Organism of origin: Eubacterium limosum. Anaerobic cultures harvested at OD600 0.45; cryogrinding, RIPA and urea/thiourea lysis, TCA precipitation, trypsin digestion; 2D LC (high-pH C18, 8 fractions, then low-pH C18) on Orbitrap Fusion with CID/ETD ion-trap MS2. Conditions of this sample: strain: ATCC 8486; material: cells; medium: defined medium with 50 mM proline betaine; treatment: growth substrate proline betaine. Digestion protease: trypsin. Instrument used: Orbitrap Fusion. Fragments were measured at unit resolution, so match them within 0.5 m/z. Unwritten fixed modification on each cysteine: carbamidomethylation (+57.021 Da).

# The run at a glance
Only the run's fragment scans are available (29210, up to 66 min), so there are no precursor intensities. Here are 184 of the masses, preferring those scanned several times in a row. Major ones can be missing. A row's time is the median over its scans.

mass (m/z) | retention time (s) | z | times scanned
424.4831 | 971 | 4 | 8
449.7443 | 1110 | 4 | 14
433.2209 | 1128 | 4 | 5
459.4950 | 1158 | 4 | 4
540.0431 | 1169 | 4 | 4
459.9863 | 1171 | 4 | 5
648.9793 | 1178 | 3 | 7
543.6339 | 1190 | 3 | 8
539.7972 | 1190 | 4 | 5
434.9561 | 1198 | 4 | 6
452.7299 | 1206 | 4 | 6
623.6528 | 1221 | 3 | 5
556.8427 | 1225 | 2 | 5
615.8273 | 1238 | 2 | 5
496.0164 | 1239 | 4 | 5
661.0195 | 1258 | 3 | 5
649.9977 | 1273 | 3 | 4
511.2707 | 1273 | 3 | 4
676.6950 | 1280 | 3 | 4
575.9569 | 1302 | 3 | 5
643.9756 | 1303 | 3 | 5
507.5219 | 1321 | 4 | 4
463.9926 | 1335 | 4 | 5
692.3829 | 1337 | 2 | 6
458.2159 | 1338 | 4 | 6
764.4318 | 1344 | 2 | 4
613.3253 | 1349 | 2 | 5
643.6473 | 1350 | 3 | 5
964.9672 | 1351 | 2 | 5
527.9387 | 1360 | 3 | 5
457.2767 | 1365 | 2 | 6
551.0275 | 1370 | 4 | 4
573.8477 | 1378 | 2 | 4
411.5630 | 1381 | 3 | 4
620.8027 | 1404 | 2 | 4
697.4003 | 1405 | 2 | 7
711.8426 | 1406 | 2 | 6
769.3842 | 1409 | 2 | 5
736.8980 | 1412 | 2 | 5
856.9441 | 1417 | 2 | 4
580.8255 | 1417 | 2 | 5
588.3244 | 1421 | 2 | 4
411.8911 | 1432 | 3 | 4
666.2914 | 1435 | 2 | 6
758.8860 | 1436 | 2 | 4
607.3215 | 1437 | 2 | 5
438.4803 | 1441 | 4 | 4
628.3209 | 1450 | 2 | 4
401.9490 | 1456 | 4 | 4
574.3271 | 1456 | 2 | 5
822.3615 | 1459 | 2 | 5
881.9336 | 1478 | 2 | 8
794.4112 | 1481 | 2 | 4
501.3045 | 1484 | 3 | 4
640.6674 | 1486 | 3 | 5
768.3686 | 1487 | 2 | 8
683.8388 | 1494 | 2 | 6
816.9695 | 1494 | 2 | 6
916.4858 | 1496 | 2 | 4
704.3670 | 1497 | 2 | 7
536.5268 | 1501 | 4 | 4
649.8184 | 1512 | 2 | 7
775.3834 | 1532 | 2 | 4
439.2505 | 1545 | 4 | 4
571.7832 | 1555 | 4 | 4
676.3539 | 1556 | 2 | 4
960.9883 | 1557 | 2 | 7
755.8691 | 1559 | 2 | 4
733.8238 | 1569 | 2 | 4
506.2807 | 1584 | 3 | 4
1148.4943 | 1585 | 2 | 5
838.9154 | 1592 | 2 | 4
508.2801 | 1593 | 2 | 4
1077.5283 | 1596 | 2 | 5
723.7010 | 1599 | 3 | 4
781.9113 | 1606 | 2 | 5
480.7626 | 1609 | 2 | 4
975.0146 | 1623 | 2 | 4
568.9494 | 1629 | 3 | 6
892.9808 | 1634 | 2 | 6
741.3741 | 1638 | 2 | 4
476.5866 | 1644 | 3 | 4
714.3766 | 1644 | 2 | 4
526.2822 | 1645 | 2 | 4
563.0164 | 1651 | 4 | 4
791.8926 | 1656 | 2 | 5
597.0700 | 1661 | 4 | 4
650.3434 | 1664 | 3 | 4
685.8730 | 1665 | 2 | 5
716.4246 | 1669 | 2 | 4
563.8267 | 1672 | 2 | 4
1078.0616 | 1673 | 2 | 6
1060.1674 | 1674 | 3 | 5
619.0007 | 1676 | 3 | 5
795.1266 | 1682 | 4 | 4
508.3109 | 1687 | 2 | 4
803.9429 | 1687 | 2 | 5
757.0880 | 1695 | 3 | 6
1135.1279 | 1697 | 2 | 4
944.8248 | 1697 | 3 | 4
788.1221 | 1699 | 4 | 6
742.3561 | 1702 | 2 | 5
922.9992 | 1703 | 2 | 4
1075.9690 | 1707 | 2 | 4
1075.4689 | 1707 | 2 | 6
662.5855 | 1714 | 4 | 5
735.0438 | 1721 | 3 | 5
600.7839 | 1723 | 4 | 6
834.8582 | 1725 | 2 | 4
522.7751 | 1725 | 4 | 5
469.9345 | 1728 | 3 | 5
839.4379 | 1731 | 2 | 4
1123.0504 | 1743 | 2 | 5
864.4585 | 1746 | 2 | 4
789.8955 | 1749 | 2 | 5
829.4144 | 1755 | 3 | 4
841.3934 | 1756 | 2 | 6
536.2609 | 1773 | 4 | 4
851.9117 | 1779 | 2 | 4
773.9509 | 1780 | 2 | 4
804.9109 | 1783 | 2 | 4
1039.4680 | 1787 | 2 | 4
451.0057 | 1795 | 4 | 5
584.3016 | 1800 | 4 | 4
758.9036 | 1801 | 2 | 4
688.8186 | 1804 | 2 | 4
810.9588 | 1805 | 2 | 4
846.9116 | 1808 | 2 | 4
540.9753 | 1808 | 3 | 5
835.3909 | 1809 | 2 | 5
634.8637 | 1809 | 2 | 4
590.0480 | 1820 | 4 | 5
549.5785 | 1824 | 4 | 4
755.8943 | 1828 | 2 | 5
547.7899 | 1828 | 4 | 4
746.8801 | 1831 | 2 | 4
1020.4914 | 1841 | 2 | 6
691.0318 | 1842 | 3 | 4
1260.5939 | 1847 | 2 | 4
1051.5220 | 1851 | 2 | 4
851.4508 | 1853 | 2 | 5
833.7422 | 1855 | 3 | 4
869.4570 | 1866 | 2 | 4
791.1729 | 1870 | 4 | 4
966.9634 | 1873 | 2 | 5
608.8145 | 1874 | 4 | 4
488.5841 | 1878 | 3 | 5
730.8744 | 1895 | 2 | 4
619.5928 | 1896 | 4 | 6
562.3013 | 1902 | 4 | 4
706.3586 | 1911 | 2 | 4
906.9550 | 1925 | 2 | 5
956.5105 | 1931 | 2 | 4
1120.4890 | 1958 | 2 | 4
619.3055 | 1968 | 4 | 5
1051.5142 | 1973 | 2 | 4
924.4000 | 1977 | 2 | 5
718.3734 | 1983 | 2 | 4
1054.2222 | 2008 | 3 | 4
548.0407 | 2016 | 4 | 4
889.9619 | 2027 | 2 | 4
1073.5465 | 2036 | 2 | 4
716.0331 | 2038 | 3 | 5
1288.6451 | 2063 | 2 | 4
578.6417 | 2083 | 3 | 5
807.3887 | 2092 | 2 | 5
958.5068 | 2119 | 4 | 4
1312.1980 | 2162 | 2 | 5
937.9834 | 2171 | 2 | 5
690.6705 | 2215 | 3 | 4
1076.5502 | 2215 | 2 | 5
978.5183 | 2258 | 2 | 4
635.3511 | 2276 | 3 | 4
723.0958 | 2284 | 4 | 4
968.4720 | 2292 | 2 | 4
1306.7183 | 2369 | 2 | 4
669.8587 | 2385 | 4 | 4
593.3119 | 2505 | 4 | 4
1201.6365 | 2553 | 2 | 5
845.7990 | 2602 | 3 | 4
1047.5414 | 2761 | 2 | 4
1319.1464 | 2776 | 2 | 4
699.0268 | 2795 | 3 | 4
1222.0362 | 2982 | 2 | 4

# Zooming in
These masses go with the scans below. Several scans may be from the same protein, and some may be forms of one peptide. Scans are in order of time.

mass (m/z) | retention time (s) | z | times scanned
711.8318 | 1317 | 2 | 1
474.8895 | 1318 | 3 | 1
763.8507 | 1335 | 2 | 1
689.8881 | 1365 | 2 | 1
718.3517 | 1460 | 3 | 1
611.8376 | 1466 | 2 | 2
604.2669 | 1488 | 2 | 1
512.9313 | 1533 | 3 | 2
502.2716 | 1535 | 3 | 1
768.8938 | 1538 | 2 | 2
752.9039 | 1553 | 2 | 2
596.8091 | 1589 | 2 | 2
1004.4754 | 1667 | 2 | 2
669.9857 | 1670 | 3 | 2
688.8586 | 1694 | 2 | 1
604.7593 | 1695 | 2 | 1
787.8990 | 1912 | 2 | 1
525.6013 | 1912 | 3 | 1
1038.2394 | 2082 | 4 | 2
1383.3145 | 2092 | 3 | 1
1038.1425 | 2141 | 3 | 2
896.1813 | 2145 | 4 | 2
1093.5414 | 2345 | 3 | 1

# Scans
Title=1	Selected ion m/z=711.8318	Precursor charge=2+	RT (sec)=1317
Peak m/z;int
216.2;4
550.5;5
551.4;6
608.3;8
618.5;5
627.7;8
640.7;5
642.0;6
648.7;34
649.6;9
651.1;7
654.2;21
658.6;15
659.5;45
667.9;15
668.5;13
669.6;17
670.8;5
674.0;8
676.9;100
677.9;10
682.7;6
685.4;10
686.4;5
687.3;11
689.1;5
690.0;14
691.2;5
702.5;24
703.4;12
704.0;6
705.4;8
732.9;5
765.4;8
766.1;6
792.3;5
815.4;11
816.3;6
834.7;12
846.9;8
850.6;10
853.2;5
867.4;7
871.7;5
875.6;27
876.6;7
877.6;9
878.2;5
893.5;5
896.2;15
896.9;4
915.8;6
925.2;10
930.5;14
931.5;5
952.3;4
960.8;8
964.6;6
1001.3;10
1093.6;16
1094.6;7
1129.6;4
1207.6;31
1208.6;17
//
Assignment: SKNYDEYSAAFK (confident, 99%)
Protein: Solute-binding protein family 5 domain-containing protein (B2M23_01770, A0AAC9W509)
Ion assignments:
815.4: y_7
930.5: y_8
1093.6: y_9
1207.6: y_10
216.2: b_2
608.3: b_5
1129.6: b_10
659.5: y_11-H2O++
668.5: y_11++ or y_6-H2O
816.3: y_7 iso1
931.5: y_8 iso1
1094.6: y_9 iso1
1208.6: y_10 iso1

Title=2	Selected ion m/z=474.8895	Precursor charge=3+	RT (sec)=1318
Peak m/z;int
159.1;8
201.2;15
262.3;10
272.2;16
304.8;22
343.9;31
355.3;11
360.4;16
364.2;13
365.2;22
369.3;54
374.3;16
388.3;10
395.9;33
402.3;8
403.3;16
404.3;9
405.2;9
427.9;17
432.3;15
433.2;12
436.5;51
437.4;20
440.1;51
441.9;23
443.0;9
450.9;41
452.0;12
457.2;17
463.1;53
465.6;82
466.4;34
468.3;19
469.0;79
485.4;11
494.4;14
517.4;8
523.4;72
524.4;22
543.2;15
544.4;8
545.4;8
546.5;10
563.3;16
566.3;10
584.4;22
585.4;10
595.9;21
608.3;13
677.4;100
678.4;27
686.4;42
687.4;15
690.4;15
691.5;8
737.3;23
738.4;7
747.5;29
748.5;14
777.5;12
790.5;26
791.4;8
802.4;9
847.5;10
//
Assignment: SKNYDEYSAAFK (confident, 99%)
Protein: Solute-binding protein family 5 domain-containing protein (B2M23_01770, A0AAC9W509)
Ion assignments:
365.2: y_3
523.4: y_5
262.3: y_5++
686.4: y_6
343.9: y_6++
465.6: y_8++
608.3: b_5
304.8: b_5++
737.3: b_6
369.3: b_6++
450.9: b_7++
494.4: b_8++
360.4: b_6-H2O++
485.4: b_8-H2O++
469.0: precursor-H2O+++
524.4: y_5 iso1
687.4: y_6 iso1
738.4: b_6 iso1

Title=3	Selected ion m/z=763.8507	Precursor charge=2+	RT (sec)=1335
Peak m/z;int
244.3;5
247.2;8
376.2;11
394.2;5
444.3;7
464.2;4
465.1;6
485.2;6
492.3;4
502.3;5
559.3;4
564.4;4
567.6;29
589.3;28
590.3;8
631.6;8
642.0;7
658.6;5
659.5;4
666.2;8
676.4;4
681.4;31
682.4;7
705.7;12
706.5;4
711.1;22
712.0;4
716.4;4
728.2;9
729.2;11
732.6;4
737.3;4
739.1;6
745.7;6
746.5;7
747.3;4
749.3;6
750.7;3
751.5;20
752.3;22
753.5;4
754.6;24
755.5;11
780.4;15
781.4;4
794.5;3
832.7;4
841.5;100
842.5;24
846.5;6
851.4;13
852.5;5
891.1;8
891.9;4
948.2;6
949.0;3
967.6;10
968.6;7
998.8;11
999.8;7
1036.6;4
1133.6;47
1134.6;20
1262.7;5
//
Assignment: YTEPNAAVGCGPYK (confident, 99%)
Protein: Solute-binding protein family 5 domain-containing protein (B2M23_01770, A0AAC9W509)
Ion assignments:
464.2: y_4
681.4: y_6
780.4: y_7
851.4: y_8
1036.6: y_10
1133.6: y_11
567.6: y_11++
1262.7: y_12
394.2: b_3
676.4: b_6
846.5: b_8
247.2: b_2-H2O
376.2: b_3-H2O
729.2: b_7-H2O
781.4: y_7 iso1
852.5: y_8 iso1
1134.6: y_11 iso1

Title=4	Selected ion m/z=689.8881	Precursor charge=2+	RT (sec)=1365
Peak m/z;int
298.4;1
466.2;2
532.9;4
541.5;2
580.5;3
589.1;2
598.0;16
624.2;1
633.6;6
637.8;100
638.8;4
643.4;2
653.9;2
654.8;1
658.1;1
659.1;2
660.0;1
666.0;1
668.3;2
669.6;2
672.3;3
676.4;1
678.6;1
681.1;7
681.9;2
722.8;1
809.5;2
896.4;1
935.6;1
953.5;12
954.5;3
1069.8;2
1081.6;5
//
Assignment: IALQGSTEIYKR (confident, 99%)
Protein: Solute-binding protein family 5 domain-containing protein (B2M23_01770, A0AAC9W509)
Ion assignments:
953.5: y_8
1081.6: y_9
541.5: y_9++
598.0: y_10++
633.6: y_11++
643.4: a_7
681.1: precursor-H2O++
954.5: y_8 iso1

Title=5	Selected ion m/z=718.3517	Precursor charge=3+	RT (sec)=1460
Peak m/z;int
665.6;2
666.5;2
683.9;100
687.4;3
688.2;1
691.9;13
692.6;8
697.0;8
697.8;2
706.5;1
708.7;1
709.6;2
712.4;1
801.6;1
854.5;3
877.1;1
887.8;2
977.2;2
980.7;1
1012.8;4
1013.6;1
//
Assignment: KAAELLDQAGFVDKDGDGM(ox)R picked at isotope +1 (leaning, 65%) / something unlisted (doubtful, 35%)
Protein: Solute-binding protein family 5 domain-containing protein (B2M23_01770, A0AAC9W509), if the peptide is right
Ion assignments:
977.2: y_18++
1012.8: y_19++

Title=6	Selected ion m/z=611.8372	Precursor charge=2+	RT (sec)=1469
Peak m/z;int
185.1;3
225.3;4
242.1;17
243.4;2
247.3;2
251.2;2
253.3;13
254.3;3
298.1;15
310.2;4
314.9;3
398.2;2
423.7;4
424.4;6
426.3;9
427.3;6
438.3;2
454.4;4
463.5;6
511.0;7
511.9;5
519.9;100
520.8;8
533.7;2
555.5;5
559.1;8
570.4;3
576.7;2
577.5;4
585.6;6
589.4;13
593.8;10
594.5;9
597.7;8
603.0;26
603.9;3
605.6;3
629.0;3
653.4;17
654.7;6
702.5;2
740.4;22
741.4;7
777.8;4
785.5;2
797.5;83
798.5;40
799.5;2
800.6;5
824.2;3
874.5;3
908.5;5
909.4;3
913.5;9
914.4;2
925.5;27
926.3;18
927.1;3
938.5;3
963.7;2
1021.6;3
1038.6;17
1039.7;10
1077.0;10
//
Compared with scan 4, the neutral mass is about 156.10 Da lighter. Moved by the same mass, divided by the ion's charge: that scan's y_8 to 797.5 (y_7 here), y_9 to 925.5 (y_8 here), y_10++ to 519.9 (y_9++ here).
Assignment: IALQGSTEIYK (confident, 99%)
Protein: Solute-binding protein family 5 domain-containing protein (B2M23_01770, A0AAC9W509)
Ion assignments:
310.2: y_2
740.4: y_6
797.5: y_7
925.5: y_8
1038.6: y_9
519.9: y_9++
185.1: b_2
298.1: b_3
426.3: b_4
570.4: b_6
800.6: b_8
913.5: b_9
908.5: y_8-NH3
1021.6: y_9-NH3
653.4: y_5 or b_7-H2O
603.0: precursor-H2O++
741.4: y_6 iso1
798.5: y_7 iso1
909.4: y_8-NH3 iso1
914.4: b_9 iso1
1039.7: y_9 iso1

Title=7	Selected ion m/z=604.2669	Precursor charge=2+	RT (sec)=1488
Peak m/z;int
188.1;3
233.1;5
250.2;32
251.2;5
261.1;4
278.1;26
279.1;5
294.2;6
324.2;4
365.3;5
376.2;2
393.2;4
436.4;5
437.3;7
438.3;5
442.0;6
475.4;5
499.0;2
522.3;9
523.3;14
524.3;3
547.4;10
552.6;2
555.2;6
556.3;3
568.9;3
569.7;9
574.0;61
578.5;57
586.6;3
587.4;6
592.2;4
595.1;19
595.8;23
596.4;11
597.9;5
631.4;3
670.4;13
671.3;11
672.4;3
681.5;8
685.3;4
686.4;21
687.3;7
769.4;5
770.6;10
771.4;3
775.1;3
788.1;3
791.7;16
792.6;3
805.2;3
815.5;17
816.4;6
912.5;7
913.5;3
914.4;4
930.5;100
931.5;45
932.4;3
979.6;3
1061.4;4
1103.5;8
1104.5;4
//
Compared with scan 2, this peptide measures about 215.13 Da lighter. Recurring here: that scan's y_5 and y_6. Shifted by that mass: that scan's b_5 to 393.2 (b_3 here), b_6 to 522.3 (b_4 here).
Assignment: NYDEYSAAFK (confident, 99%)
Protein: Solute-binding protein family 5 domain-containing protein (B2M23_01770, A0AAC9W509)
Ion assignments:
294.2: y_2
436.4: y_4
523.3: y_5
686.4: y_6
815.5: y_7
930.5: y_8
547.4: y_9++
278.1: b_2
393.2: b_3
522.3: b_4
685.3: b_5
914.4: b_8
1061.4: b_9
912.5: y_8-H2O
261.1: b_2-NH3
376.2: b_3-NH3
250.2: a_2
595.1: precursor-H2O++
524.3: y_5 iso1
687.3: y_6 iso1
816.4: y_7 iso1
931.5: y_8 iso1

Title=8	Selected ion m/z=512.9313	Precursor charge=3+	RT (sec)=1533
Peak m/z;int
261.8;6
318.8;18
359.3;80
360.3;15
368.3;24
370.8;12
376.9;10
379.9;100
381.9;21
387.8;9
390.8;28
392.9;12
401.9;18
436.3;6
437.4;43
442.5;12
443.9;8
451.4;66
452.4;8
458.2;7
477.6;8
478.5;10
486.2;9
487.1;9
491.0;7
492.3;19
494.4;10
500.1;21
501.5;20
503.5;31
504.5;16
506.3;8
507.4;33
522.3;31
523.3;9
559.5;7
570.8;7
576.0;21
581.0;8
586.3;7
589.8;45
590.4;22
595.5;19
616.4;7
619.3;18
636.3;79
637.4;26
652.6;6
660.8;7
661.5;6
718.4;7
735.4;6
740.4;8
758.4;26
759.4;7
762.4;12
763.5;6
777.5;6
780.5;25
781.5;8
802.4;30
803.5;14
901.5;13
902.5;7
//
Assignment: TDKITGWVNYPSR (confident, 99%)
Protein: Solute-binding protein family 5 domain-containing protein (B2M23_01770, A0AAC9W509)
Ion assignments:
359.3: y_3
522.3: y_4
261.8: y_4++
636.3: y_5
318.8: y_5++
735.4: y_6
368.3: y_6++
660.8: y_11++
458.2: b_4
559.5: b_5
616.4: b_6
802.4: b_7
401.9: b_7++
901.5: b_8
451.4: b_8++
589.8: b_10++
619.3: y_5-NH3
392.9: b_7-H2O++
442.5: b_8-H2O++
581.0: b_10-H2O++
507.4: precursor-H2O+++
360.3: y_3 iso1
523.3: y_4 iso1
637.4: y_5 iso1
803.5: b_7 iso1
902.5: b_8 iso1

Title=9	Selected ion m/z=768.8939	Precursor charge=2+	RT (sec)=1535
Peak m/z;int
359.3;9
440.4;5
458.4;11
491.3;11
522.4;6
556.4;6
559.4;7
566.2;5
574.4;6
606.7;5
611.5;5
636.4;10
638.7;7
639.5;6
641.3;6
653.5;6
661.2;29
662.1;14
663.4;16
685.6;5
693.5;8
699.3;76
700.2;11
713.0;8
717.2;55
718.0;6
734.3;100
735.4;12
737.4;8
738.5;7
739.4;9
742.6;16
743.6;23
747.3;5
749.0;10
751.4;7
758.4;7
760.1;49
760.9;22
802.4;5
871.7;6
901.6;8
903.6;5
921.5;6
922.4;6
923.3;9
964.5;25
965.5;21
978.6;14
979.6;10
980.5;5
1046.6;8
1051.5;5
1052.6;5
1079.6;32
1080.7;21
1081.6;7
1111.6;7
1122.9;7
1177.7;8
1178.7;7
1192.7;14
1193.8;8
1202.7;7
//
The same neutral mass as scan 8, at another charge and at about the same time. Shared peaks include that scan's b_4, b_5, b_7, b_8, y_3, y_4, y_5 and y_11++.
Assignment: TDKITGWVNYPSR (confident, 99%)
Protein: Solute-binding protein family 5 domain-containing protein (B2M23_01770, A0AAC9W509)
Ion assignments:
359.3: y_3
522.4: y_4
636.4: y_5
921.5: y_7
978.6: y_8
1079.6: y_9
1192.7: y_10
661.2: y_11++
458.4: b_4
559.4: b_5
802.4: b_7
901.6: b_8
1178.7: b_10
903.6: y_7-H2O
440.4: b_4-H2O
760.1: precursor-H2O++
979.6: y_8 iso1
1080.7: y_9 iso1
1193.8: y_10 iso1

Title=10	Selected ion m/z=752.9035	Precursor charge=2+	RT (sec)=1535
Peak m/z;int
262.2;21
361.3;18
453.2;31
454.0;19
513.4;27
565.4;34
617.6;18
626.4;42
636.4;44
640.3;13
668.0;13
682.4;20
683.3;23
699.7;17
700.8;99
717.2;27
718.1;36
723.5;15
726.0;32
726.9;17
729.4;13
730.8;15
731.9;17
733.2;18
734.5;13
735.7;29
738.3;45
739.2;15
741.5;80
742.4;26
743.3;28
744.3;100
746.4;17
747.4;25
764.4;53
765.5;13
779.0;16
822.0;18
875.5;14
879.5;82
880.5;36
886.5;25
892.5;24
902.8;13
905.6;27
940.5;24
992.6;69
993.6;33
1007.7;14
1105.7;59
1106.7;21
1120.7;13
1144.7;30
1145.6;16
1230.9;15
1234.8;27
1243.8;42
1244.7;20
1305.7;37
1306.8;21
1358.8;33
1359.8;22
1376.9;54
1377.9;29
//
Assignment: KAAELLDQAGFVDK (confident, 99%)
Protein: Solute-binding protein family 5 domain-containing protein (B2M23_01770, A0AAC9W509)
Ion assignments:
262.2: y_2
361.3: y_3
565.4: y_5
636.4: y_6
764.4: y_7
879.5: y_8
992.6: y_9
1105.7: y_10
1234.8: y_11
1305.7: y_12
1376.9: y_13
513.4: b_5
626.4: b_6
741.5: b_7
940.5: b_9
1144.7: b_11
1243.8: b_12
1358.8: b_13
723.5: b_7-H2O
744.3: precursor-H2O++
742.4: b_7 iso1
765.5: y_7 iso1
880.5: y_8 iso1
993.6: y_9 iso1
1106.7: y_10 iso1
1145.6: b_11 iso1
1244.7: b_12 iso1
1306.8: y_12 iso1
1359.8: b_13 iso1
1377.9: y_13 iso1

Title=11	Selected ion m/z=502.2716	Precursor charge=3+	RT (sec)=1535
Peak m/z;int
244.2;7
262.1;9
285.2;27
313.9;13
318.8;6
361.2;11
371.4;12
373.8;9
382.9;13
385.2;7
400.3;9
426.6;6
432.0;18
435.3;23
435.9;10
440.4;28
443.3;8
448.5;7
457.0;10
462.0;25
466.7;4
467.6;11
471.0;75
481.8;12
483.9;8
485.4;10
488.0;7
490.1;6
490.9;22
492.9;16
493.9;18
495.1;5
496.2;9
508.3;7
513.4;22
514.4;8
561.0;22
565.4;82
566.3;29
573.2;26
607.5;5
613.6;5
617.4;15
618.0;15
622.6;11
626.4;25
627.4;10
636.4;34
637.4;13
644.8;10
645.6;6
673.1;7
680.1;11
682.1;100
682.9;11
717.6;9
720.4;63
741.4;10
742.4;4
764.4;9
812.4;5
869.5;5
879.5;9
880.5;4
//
Same neutral mass as scan 10, in a different charge state and at about the same time. The peaks in common include that scan's b_6, b_7, y_2, y_3, y_5, y_6, y_7 and y_8.
Assignment: KAAELLDQAGFVDK (confident, 99%)
Protein: Solute-binding protein family 5 domain-containing protein (B2M23_01770, A0AAC9W509)
Ion assignments:
262.1: y_2
361.2: y_3
508.3: y_4
565.4: y_5
636.4: y_6
318.8: y_6++
764.4: y_7
382.9: y_7++
879.5: y_8
440.4: y_8++
618.0: y_11++
400.3: b_4
513.4: b_5
626.4: b_6
313.9: b_6++
741.4: b_7
371.4: b_7++
869.5: b_8
435.3: b_8++
471.0: b_9++
573.2: b_11++
622.6: b_12++
244.2: y_2-H2O
462.0: b_9-H2O++
613.6: b_12-H2O++
680.1: b_13++ or y_13-H2O++
514.4: b_5 iso1
566.3: y_5 iso1
627.4: b_6 iso1
637.4: y_6 iso1
742.4: b_7 iso1
880.5: y_8 iso1

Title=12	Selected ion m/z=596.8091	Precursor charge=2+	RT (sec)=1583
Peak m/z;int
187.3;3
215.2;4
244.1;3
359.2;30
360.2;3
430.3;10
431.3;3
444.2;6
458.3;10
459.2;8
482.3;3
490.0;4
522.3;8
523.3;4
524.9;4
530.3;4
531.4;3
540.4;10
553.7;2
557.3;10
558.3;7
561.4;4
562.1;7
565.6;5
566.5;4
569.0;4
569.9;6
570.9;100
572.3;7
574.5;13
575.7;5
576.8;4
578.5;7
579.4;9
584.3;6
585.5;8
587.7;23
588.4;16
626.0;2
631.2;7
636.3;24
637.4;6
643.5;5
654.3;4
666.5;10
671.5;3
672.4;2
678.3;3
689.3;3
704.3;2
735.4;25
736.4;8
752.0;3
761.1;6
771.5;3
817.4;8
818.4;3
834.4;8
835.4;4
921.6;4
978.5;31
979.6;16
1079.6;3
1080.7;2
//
Compared with scan 8, this peptide measures about 344.17 Da lighter. Shared peaks include that scan's y_3, y_4, y_5 and y_6. Moved by the same mass: scan 8's b_5 to 215.2 (b_2 here), b_7 to 458.3 (b_4 here), b_8 to 557.3 (b_5 here).
Assignment: ITGWVNYPSR (confident, 99%)
Protein: Solute-binding protein family 5 domain-containing protein (B2M23_01770, A0AAC9W509)
Ion assignments:
359.2: y_3
522.3: y_4
636.3: y_5
735.4: y_6
921.6: y_7
978.5: y_8
1079.6: y_9
540.4: y_9++
215.2: b_2
458.3: b_4
557.3: b_5
671.5: b_6
834.4: b_7
654.3: b_6-NH3
817.4: b_7-NH3
187.3: a_2
430.3: a_4
587.7: precursor-H2O++
360.2: y_3 iso1
523.3: y_4 iso1
637.4: y_5 iso1
736.4: y_6 iso1
818.4: b_7-NH3 iso1
835.4: b_7 iso1
979.6: y_8 iso1
1080.7: y_9 iso1

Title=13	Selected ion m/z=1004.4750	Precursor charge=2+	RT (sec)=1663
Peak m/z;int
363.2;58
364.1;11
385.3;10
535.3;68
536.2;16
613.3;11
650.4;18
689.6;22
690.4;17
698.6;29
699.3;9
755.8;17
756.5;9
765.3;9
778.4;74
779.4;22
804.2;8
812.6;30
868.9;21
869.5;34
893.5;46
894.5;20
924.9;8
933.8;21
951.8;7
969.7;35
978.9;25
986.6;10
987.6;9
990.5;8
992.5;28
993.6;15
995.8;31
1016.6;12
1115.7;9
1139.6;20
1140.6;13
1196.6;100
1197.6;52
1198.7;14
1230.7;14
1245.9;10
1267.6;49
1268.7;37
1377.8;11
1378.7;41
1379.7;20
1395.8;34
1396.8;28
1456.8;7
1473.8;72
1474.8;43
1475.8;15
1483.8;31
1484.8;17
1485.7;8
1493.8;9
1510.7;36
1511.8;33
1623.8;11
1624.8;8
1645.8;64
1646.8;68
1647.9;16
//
Assignment: AAELLDQAGFVDKDGDGMR (confident, 99%)
Protein: Solute-binding protein family 5 domain-containing protein (B2M23_01770, A0AAC9W509)
Ion assignments:
363.2: y_3
535.3: y_5
650.4: y_6
778.4: y_7
893.5: y_8
992.5: y_9
1139.6: y_10
1196.6: y_11
1267.6: y_12
1395.8: y_13
698.6: y_13++
1510.7: y_14
1623.8: y_15
868.9: y_16++
933.8: y_17++
385.3: b_4
613.3: b_6
869.5: b_9
1016.6: b_10
1115.7: b_11
1230.7: b_12
1473.8: b_14
1645.8: b_16
1378.7: y_13-NH3
689.6: y_13-H2O++
1493.8: y_14-NH3
1456.8: b_14-NH3
812.6: b_8 or y_15++
995.8: precursor-H2O++
364.1: y_3 iso1
536.2: y_5 iso1
779.4: y_7 iso1
894.5: y_8 iso1
993.6: y_9 iso1
1140.6: y_10 iso1
1197.6: y_11 iso1
1268.7: y_12 iso1
1379.7: y_13-NH3 iso1
1396.8: y_13 iso1
1474.8: b_14 iso1
1511.8: y_14 iso1
1624.8: y_15 iso1
1646.8: b_16 iso1

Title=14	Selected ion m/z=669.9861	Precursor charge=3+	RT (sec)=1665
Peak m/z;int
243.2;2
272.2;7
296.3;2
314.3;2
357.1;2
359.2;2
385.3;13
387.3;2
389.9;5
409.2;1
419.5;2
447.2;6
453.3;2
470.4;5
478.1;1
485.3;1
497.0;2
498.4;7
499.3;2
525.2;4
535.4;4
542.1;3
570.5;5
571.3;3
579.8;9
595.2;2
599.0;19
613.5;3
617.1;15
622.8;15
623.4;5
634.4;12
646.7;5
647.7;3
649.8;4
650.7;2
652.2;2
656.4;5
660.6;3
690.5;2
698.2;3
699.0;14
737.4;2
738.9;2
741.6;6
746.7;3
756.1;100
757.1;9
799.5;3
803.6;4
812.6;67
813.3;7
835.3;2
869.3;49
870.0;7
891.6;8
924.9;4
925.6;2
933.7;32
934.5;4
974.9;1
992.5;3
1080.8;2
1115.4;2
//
Same neutral mass as scan 13, at another charge and at about the same time. Recurring here: that scan's b_4, b_6, y_5, y_9, y_16++ and y_17++.
Assignment: AAELLDQAGFVDKDGDGMR (confident, 99%)
Protein: Solute-binding protein family 5 domain-containing protein (B2M23_01770, A0AAC9W509)
Ion assignments:
535.4: y_5
992.5: y_9
570.5: y_10++
599.0: y_11++
634.4: y_12++
756.1: y_14++
869.3: y_16++
579.8: y_16+++
933.7: y_17++
622.8: y_17+++
272.2: b_3
385.3: b_4
498.4: b_5
613.5: b_6
741.6: b_7
617.1: y_17-H2O+++ or y_17-NH3+++
812.6: y_15++ or b_8
499.3: b_5 iso1

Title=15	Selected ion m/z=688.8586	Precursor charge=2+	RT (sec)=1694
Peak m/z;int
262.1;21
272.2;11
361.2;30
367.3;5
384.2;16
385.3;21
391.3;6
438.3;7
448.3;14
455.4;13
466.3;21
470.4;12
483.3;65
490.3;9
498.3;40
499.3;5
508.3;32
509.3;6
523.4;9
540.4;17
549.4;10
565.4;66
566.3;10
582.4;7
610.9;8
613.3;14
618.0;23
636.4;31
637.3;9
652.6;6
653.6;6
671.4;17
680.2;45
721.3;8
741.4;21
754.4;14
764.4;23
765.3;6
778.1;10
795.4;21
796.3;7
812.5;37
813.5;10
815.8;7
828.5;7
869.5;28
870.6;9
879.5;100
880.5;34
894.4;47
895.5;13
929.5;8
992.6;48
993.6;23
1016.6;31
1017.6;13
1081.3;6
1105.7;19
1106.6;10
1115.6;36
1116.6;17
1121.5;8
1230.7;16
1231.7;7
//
Against scan 10, this peptide measures about 128.09 Da lighter. Recurring here: scan 10's y_2, y_3, y_5, y_6, y_7, y_8, y_9 and y_10. Shifted by that mass: scan 10's b_5 to 385.3 (b_4 here), b_6 to 498.3 (b_5 here), b_7 to 613.3 (b_6 here), b_9 to 812.5 (b_8 here), b_11 to 1016.6 (b_10 here).
Assignment: AAELLDQAGFVDK (confident, 99%)
Protein: Solute-binding protein family 5 domain-containing protein (B2M23_01770, A0AAC9W509)
Ion assignments:
262.1: y_2
361.2: y_3
508.3: y_4
565.4: y_5
636.4: y_6
764.4: y_7
879.5: y_8
992.6: y_9
1105.7: y_10
618.0: y_11++
272.2: b_3
385.3: b_4
498.3: b_5
613.3: b_6
741.4: b_7
812.5: b_8
869.5: b_9
1016.6: b_10
1115.6: b_11
1230.7: b_12
490.3: y_4-H2O
367.3: b_4-H2O
795.4: b_8-NH3
470.4: a_5
680.2: precursor-H2O++
499.3: b_5 iso1
509.3: y_4 iso1
566.3: y_5 iso1
637.3: y_6 iso1
765.3: y_7 iso1
796.3: b_8-NH3 iso1
813.5: b_8 iso1
870.6: b_9 iso1
880.5: y_8 iso1
993.6: y_9 iso1
1017.6: b_10 iso1
1106.6: y_10 iso1
1116.6: b_11 iso1
1231.7: b_12 iso1

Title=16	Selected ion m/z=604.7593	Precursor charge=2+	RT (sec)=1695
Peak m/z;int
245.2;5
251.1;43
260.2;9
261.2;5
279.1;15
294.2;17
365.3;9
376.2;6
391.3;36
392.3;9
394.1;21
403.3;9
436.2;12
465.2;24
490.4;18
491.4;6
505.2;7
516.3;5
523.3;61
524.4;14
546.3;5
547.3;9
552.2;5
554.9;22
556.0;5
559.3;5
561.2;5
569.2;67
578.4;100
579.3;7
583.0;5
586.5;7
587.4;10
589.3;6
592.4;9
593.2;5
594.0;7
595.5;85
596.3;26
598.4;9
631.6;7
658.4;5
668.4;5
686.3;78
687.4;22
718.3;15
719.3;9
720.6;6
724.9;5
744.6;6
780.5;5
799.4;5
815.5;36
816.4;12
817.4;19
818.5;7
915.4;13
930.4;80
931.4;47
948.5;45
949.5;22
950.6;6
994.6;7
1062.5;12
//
Relative to scan 7, the neutral mass is about 0.98 Da heavier. Recurring here: scan 7's y_2, y_4, y_5, y_6, y_7, y_8 and y_9++.
Assignment: N(deam)YDEYSAAFK (confident, 98%)
Protein: Solute-binding protein family 5 domain-containing protein (B2M23_01770, A0AAC9W509)
Ion assignments:
294.2: y_2
365.3: y_3
436.2: y_4
523.3: y_5
686.3: y_6
815.5: y_7
930.4: y_8
547.3: y_9++
279.1: b_2
394.1: b_3
915.4: b_8
1062.5: b_9
376.2: b_3-H2O
505.2: b_4-H2O
251.1: a_2
658.4: a_5
595.5: precursor-H2O++
524.4: y_5 iso1
687.4: y_6 iso1
816.4: y_7 iso1
931.4: y_8 iso1

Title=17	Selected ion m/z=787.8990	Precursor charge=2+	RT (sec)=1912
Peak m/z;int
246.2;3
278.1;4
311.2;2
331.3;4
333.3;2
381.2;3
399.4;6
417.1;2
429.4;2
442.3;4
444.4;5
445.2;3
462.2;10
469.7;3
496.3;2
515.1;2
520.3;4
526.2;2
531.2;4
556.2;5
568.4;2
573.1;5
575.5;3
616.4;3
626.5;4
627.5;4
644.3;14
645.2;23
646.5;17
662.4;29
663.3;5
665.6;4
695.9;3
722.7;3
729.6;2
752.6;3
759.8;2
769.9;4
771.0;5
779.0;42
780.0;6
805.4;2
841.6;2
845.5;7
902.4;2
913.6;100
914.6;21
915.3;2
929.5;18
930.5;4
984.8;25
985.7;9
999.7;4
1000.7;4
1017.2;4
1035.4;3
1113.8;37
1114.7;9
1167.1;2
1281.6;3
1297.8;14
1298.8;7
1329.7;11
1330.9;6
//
Assignment: MNSEEAPGIALAIMK (confident, 99%)
Protein: Solute-binding protein family 5 domain-containing protein (B2M23_01770, A0AAC9W509)
Ion assignments:
278.1: y_2
575.5: y_5
646.5: y_6
913.6: y_9
984.8: y_10
1113.8: y_11
1329.7: y_13
665.6: y_13++
246.2: b_2
333.3: b_3
662.4: b_6
929.5: b_9
1000.7: b_10
1297.8: b_13
573.1: b_5-H2O
644.3: b_6-H2O
645.2: b_6-NH3
462.2: b_4 or y_4
779.0: precursor-H2O++
663.3: b_6 iso1
914.6: y_9 iso1
930.5: b_9 iso1
985.7: y_10 iso1
1114.7: y_11 iso1
1298.8: b_13 iso1
1330.9: y_13 iso1

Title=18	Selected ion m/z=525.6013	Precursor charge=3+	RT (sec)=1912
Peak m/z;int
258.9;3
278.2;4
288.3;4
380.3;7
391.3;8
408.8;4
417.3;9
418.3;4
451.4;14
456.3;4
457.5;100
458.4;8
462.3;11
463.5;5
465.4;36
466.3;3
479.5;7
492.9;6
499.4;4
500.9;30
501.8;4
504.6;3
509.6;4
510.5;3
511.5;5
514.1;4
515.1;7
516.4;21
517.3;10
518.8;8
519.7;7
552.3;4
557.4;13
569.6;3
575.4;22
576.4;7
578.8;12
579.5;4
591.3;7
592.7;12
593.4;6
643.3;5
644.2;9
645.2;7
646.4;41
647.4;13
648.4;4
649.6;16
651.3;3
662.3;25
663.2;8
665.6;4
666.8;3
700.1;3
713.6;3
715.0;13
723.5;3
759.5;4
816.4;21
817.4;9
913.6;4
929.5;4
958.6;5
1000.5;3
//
Same neutral mass as scan 17, at another charge and at about the same time. Shared peaks include scan 17's b_6, b_9, b_10, y_2, y_5, y_6 and y_9.
Assignment: MNSEEAPGIALAIMK (confident, 99%)
Protein: Solute-binding protein family 5 domain-containing protein (B2M23_01770, A0AAC9W509)
Ion assignments:
278.2: y_2
391.3: y_3
462.3: y_4
575.4: y_5
288.3: y_5++
646.4: y_6
759.5: y_7
913.6: y_9
457.5: y_9++
492.9: y_10++
591.3: b_5
662.3: b_6
929.5: b_9
465.4: b_9++
1000.5: b_10
500.9: b_10++
592.7: b_12++
649.6: b_13++
715.0: b_14++
644.2: b_6-H2O
557.4: b_11++ or y_11++
816.4: y_8 or b_8
576.4: y_5 iso1
647.4: y_6 iso1
663.2: b_6 iso1

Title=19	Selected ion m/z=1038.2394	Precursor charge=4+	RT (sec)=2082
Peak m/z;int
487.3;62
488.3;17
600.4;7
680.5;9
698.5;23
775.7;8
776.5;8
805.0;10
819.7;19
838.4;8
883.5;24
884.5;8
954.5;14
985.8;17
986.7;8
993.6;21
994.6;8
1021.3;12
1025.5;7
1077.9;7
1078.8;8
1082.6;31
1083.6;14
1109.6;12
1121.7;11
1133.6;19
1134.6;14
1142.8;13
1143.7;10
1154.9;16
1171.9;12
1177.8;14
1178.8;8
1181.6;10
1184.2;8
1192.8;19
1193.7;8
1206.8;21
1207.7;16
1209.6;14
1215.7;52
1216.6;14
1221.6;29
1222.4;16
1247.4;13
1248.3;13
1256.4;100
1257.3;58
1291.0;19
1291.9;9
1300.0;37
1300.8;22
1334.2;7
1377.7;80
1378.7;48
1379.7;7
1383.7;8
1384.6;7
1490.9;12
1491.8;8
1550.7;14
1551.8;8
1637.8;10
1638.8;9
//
Assignment: CALDYELLAQSIGGGHGQVANEGAVSPACLGYDSSLPENK picked at isotope +2 (fairly confident, 85%) / something unlisted (doubtful, 15%)
Protein: Solute-binding protein family 5 domain-containing protein (B2M23_01770, A0AAC9W509)
Ion assignments:
487.3: y_4
600.4: y_5
1109.6: y_10
1550.7: y_14
1637.8: y_15
819.7: y_15++
1377.7: b_12
1021.3: b_20++
1077.9: b_21++
1142.8: b_22++
1206.8: b_24++
1256.4: b_25++
1300.0: b_26++
1383.7: b_28++
1133.6: b_22-H2O++
488.3: y_4 iso1
1378.7: b_12 iso1
1551.8: y_14 iso1
1638.8: y_15 iso1

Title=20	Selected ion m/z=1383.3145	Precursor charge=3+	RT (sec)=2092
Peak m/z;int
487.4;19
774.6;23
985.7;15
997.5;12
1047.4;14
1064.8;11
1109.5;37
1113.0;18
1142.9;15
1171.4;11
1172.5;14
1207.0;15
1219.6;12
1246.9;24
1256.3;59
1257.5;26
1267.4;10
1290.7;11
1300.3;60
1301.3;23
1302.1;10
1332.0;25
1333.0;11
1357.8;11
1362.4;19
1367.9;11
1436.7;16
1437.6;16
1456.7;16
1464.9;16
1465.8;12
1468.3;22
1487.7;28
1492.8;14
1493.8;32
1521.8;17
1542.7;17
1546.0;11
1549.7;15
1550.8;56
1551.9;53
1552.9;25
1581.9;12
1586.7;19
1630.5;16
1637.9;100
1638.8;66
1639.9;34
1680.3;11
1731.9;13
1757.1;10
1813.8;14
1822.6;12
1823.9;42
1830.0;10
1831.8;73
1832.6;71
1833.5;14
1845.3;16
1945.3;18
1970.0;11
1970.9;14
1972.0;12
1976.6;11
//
Assignment: CALDYELLAQSIGGGHGQVANEGAVSPACLGYDSSLPENK (fairly confident, 90%)
Protein: Solute-binding protein family 5 domain-containing protein (B2M23_01770, A0AAC9W509)
Ion assignments:
487.4: y_4
774.6: y_7
1109.5: y_10
1550.8: y_14
1637.9: y_15
997.5: y_19++
1357.8: y_27++
1845.3: y_36++
1970.0: b_19
985.7: b_19++
1142.9: b_22++
1171.4: b_23++
1207.0: b_24++
1256.3: b_25++
1630.5: b_32++
1831.8: b_36++
1436.7: y_13-NH3
1290.7: b_26-H2O++
1822.6: b_36-H2O++
1437.6: y_13-NH3 iso1
1551.9: y_14 iso1
1638.8: y_15 iso1
1970.9: b_19 iso1

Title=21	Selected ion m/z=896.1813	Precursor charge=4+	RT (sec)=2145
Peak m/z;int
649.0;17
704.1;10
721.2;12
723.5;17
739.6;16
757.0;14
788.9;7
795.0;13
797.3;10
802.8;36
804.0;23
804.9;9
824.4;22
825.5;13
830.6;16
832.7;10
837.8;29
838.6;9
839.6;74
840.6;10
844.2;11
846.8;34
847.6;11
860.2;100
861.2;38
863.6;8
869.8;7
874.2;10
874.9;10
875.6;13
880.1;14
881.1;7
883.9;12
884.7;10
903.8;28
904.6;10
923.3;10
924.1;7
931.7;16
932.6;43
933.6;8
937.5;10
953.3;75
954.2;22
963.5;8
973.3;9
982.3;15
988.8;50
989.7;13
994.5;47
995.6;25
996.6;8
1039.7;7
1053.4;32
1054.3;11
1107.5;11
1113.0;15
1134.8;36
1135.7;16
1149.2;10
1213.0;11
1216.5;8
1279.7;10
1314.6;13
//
Assignment: FVSADEDAQTSYYEAVSDYPLGEITVDKVELK (fairly confident, 90%)
Protein: Solute-binding protein family 5 domain-containing protein (B2M23_01770, A0AAC9W509)
Ion assignments:
830.6: y_7
931.7: y_8
721.2: y_13++
802.8: y_14++
860.2: y_15++
903.8: y_16++
953.3: y_17++
988.8: y_18++
1053.4: y_19++
1134.8: y_20++
1216.5: y_21++
963.5: b_9
1314.6: b_12
932.6: b_17++
880.1: b_16-H2O++

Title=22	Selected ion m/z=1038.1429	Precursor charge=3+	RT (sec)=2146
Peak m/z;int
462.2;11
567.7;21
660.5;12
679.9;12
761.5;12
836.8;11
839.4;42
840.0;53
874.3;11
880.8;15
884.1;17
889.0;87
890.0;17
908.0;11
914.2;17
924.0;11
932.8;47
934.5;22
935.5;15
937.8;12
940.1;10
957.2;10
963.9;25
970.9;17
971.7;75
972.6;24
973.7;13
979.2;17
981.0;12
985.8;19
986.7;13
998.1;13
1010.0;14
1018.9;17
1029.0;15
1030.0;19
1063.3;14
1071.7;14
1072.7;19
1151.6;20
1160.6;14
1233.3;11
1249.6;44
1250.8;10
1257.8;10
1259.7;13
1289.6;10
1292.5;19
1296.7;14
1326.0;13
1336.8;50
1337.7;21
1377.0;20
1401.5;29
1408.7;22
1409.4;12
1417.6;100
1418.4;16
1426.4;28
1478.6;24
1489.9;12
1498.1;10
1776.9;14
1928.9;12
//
Assignment: FVSADEDAQTSYYEAVSDYPLGEITVDK (fairly confident, 90%)
Protein: Solute-binding protein family 5 domain-containing protein (B2M23_01770, A0AAC9W509)
Ion assignments:
462.2: y_4
761.5: y_7
874.3: y_8
971.7: y_9
1249.6: y_11
1336.8: y_12
1151.6: b_11
839.4: b_15++
1776.9: b_16
889.0: b_16++
932.8: b_17++
1071.7: b_19++
1377.0: b_25++
1426.4: b_26++
1296.7: b_12-H2O
1417.6: b_26-H2O++
972.6: y_9 iso1
1250.8: y_11 iso1
1337.7: y_12 iso1

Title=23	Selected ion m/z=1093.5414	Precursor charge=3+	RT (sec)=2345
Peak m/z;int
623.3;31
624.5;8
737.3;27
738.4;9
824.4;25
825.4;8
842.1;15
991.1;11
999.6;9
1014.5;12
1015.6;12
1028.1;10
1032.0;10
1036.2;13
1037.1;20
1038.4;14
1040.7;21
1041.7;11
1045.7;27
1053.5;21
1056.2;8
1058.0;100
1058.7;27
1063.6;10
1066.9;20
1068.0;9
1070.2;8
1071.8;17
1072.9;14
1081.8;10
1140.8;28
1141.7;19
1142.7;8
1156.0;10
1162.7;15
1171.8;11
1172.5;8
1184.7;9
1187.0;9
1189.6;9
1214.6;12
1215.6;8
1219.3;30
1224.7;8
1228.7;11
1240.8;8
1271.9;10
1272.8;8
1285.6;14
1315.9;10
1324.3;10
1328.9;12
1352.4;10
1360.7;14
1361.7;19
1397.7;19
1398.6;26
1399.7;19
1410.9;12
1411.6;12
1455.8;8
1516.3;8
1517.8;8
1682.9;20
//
Assignment: IAEMIQTNLAEAGIQVSVDEQTISNPDYTK (fairly confident, 90%)
Protein: Solute-binding protein family 5 domain-containing protein (B2M23_01770, A0AAC9W509)
Ion assignments:
623.3: y_5
737.3: y_6
824.4: y_7
1038.4: y_9
1189.6: y_22++
1014.5: b_9
1214.6: b_11
1285.6: b_12
1455.8: b_14
1682.9: b_16
842.1: b_16++
1171.8: b_22++
1271.9: b_24++
1328.9: b_25++
1516.3: b_28++
1162.7: b_22-H2O++
1219.3: b_23-H2O++
624.5: y_5 iso1
738.4: y_6 iso1
825.4: y_7 iso1
1215.6: b_11 iso1

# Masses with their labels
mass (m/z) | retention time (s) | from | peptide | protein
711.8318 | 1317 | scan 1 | SKNYDEYSAAFK | Solute-binding protein family 5 domain-containing protein (A0AAC9W509)
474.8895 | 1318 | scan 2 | SKNYDEYSAAFK | Solute-binding protein family 5 domain-containing protein (A0AAC9W509)
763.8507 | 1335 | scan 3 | YTEPNAAVGCGPYK | Solute-binding protein family 5 domain-containing protein (A0AAC9W509)
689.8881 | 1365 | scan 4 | IALQGSTEIYKR | Solute-binding protein family 5 domain-containing protein (A0AAC9W509)
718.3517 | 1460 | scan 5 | KAAELLDQAGFVDKDGDGM(ox)R picked at isotope +1 (uncertain) | Solute-binding protein family 5 domain-containing protein (A0AAC9W509), if the peptide is right
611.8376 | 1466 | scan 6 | IALQGSTEIYK | Solute-binding protein family 5 domain-containing protein (A0AAC9W509)
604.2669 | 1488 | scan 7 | NYDEYSAAFK | Solute-binding protein family 5 domain-containing protein (A0AAC9W509)
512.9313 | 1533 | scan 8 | TDKITGWVNYPSR | Solute-binding protein family 5 domain-containing protein (A0AAC9W509)
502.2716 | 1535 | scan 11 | KAAELLDQAGFVDK | Solute-binding protein family 5 domain-containing protein (A0AAC9W509)
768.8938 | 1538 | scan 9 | TDKITGWVNYPSR | Solute-binding protein family 5 domain-containing protein (A0AAC9W509)
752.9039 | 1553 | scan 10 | KAAELLDQAGFVDK | Solute-binding protein family 5 domain-containing protein (A0AAC9W509)
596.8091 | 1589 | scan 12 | ITGWVNYPSR | Solute-binding protein family 5 domain-containing protein (A0AAC9W509)
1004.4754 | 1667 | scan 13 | AAELLDQAGFVDKDGDGMR | Solute-binding protein family 5 domain-containing protein (A0AAC9W509)
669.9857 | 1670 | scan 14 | AAELLDQAGFVDKDGDGMR | Solute-binding protein family 5 domain-containing protein (A0AAC9W509)
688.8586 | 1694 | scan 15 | AAELLDQAGFVDK | Solute-binding protein family 5 domain-containing protein (A0AAC9W509)
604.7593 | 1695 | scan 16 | N(deam)YDEYSAAFK | Solute-binding protein family 5 domain-containing protein (A0AAC9W509)
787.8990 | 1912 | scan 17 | MNSEEAPGIALAIMK | Solute-binding protein family 5 domain-containing protein (A0AAC9W509)
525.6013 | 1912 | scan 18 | MNSEEAPGIALAIMK | Solute-binding protein family 5 domain-containing protein (A0AAC9W509)
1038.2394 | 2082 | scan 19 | CALDYELLAQSIGGGHGQVANEGAVSPACLGYDSSLPENK picked at isotope +2 | Solute-binding protein family 5 domain-containing protein (A0AAC9W509)
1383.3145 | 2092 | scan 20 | CALDYELLAQSIGGGHGQVANEGAVSPACLGYDSSLPENK | Solute-binding protein family 5 domain-containing protein (A0AAC9W509)
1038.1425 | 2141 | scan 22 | FVSADEDAQTSYYEAVSDYPLGEITVDK | Solute-binding protein family 5 domain-containing protein (A0AAC9W509)
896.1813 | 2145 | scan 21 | FVSADEDAQTSYYEAVSDYPLGEITVDKVELK | Solute-binding protein family 5 domain-containing protein (A0AAC9W509)
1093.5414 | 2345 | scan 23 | IAEMIQTNLAEAGIQVSVDEQTISNPDYTK | Solute-binding protein family 5 domain-containing protein (A0AAC9W509)

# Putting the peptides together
- Scans 1, 2, 3, 4, 6, 7, 8, 9, 10, 11, 12, 13, 14, 15, 16, 17, 18, 19, 20, 21, 22 and 23: 15 peptides of Solute-binding protein family 5 domain-containing protein (B2M23_01770, A0AAC9W509). These scans cover residues 189-234, 308-347, 352-371, 383-424, 482-493, 498-512 and 519-531 of its 545 residues. Scan 5 may belong here too.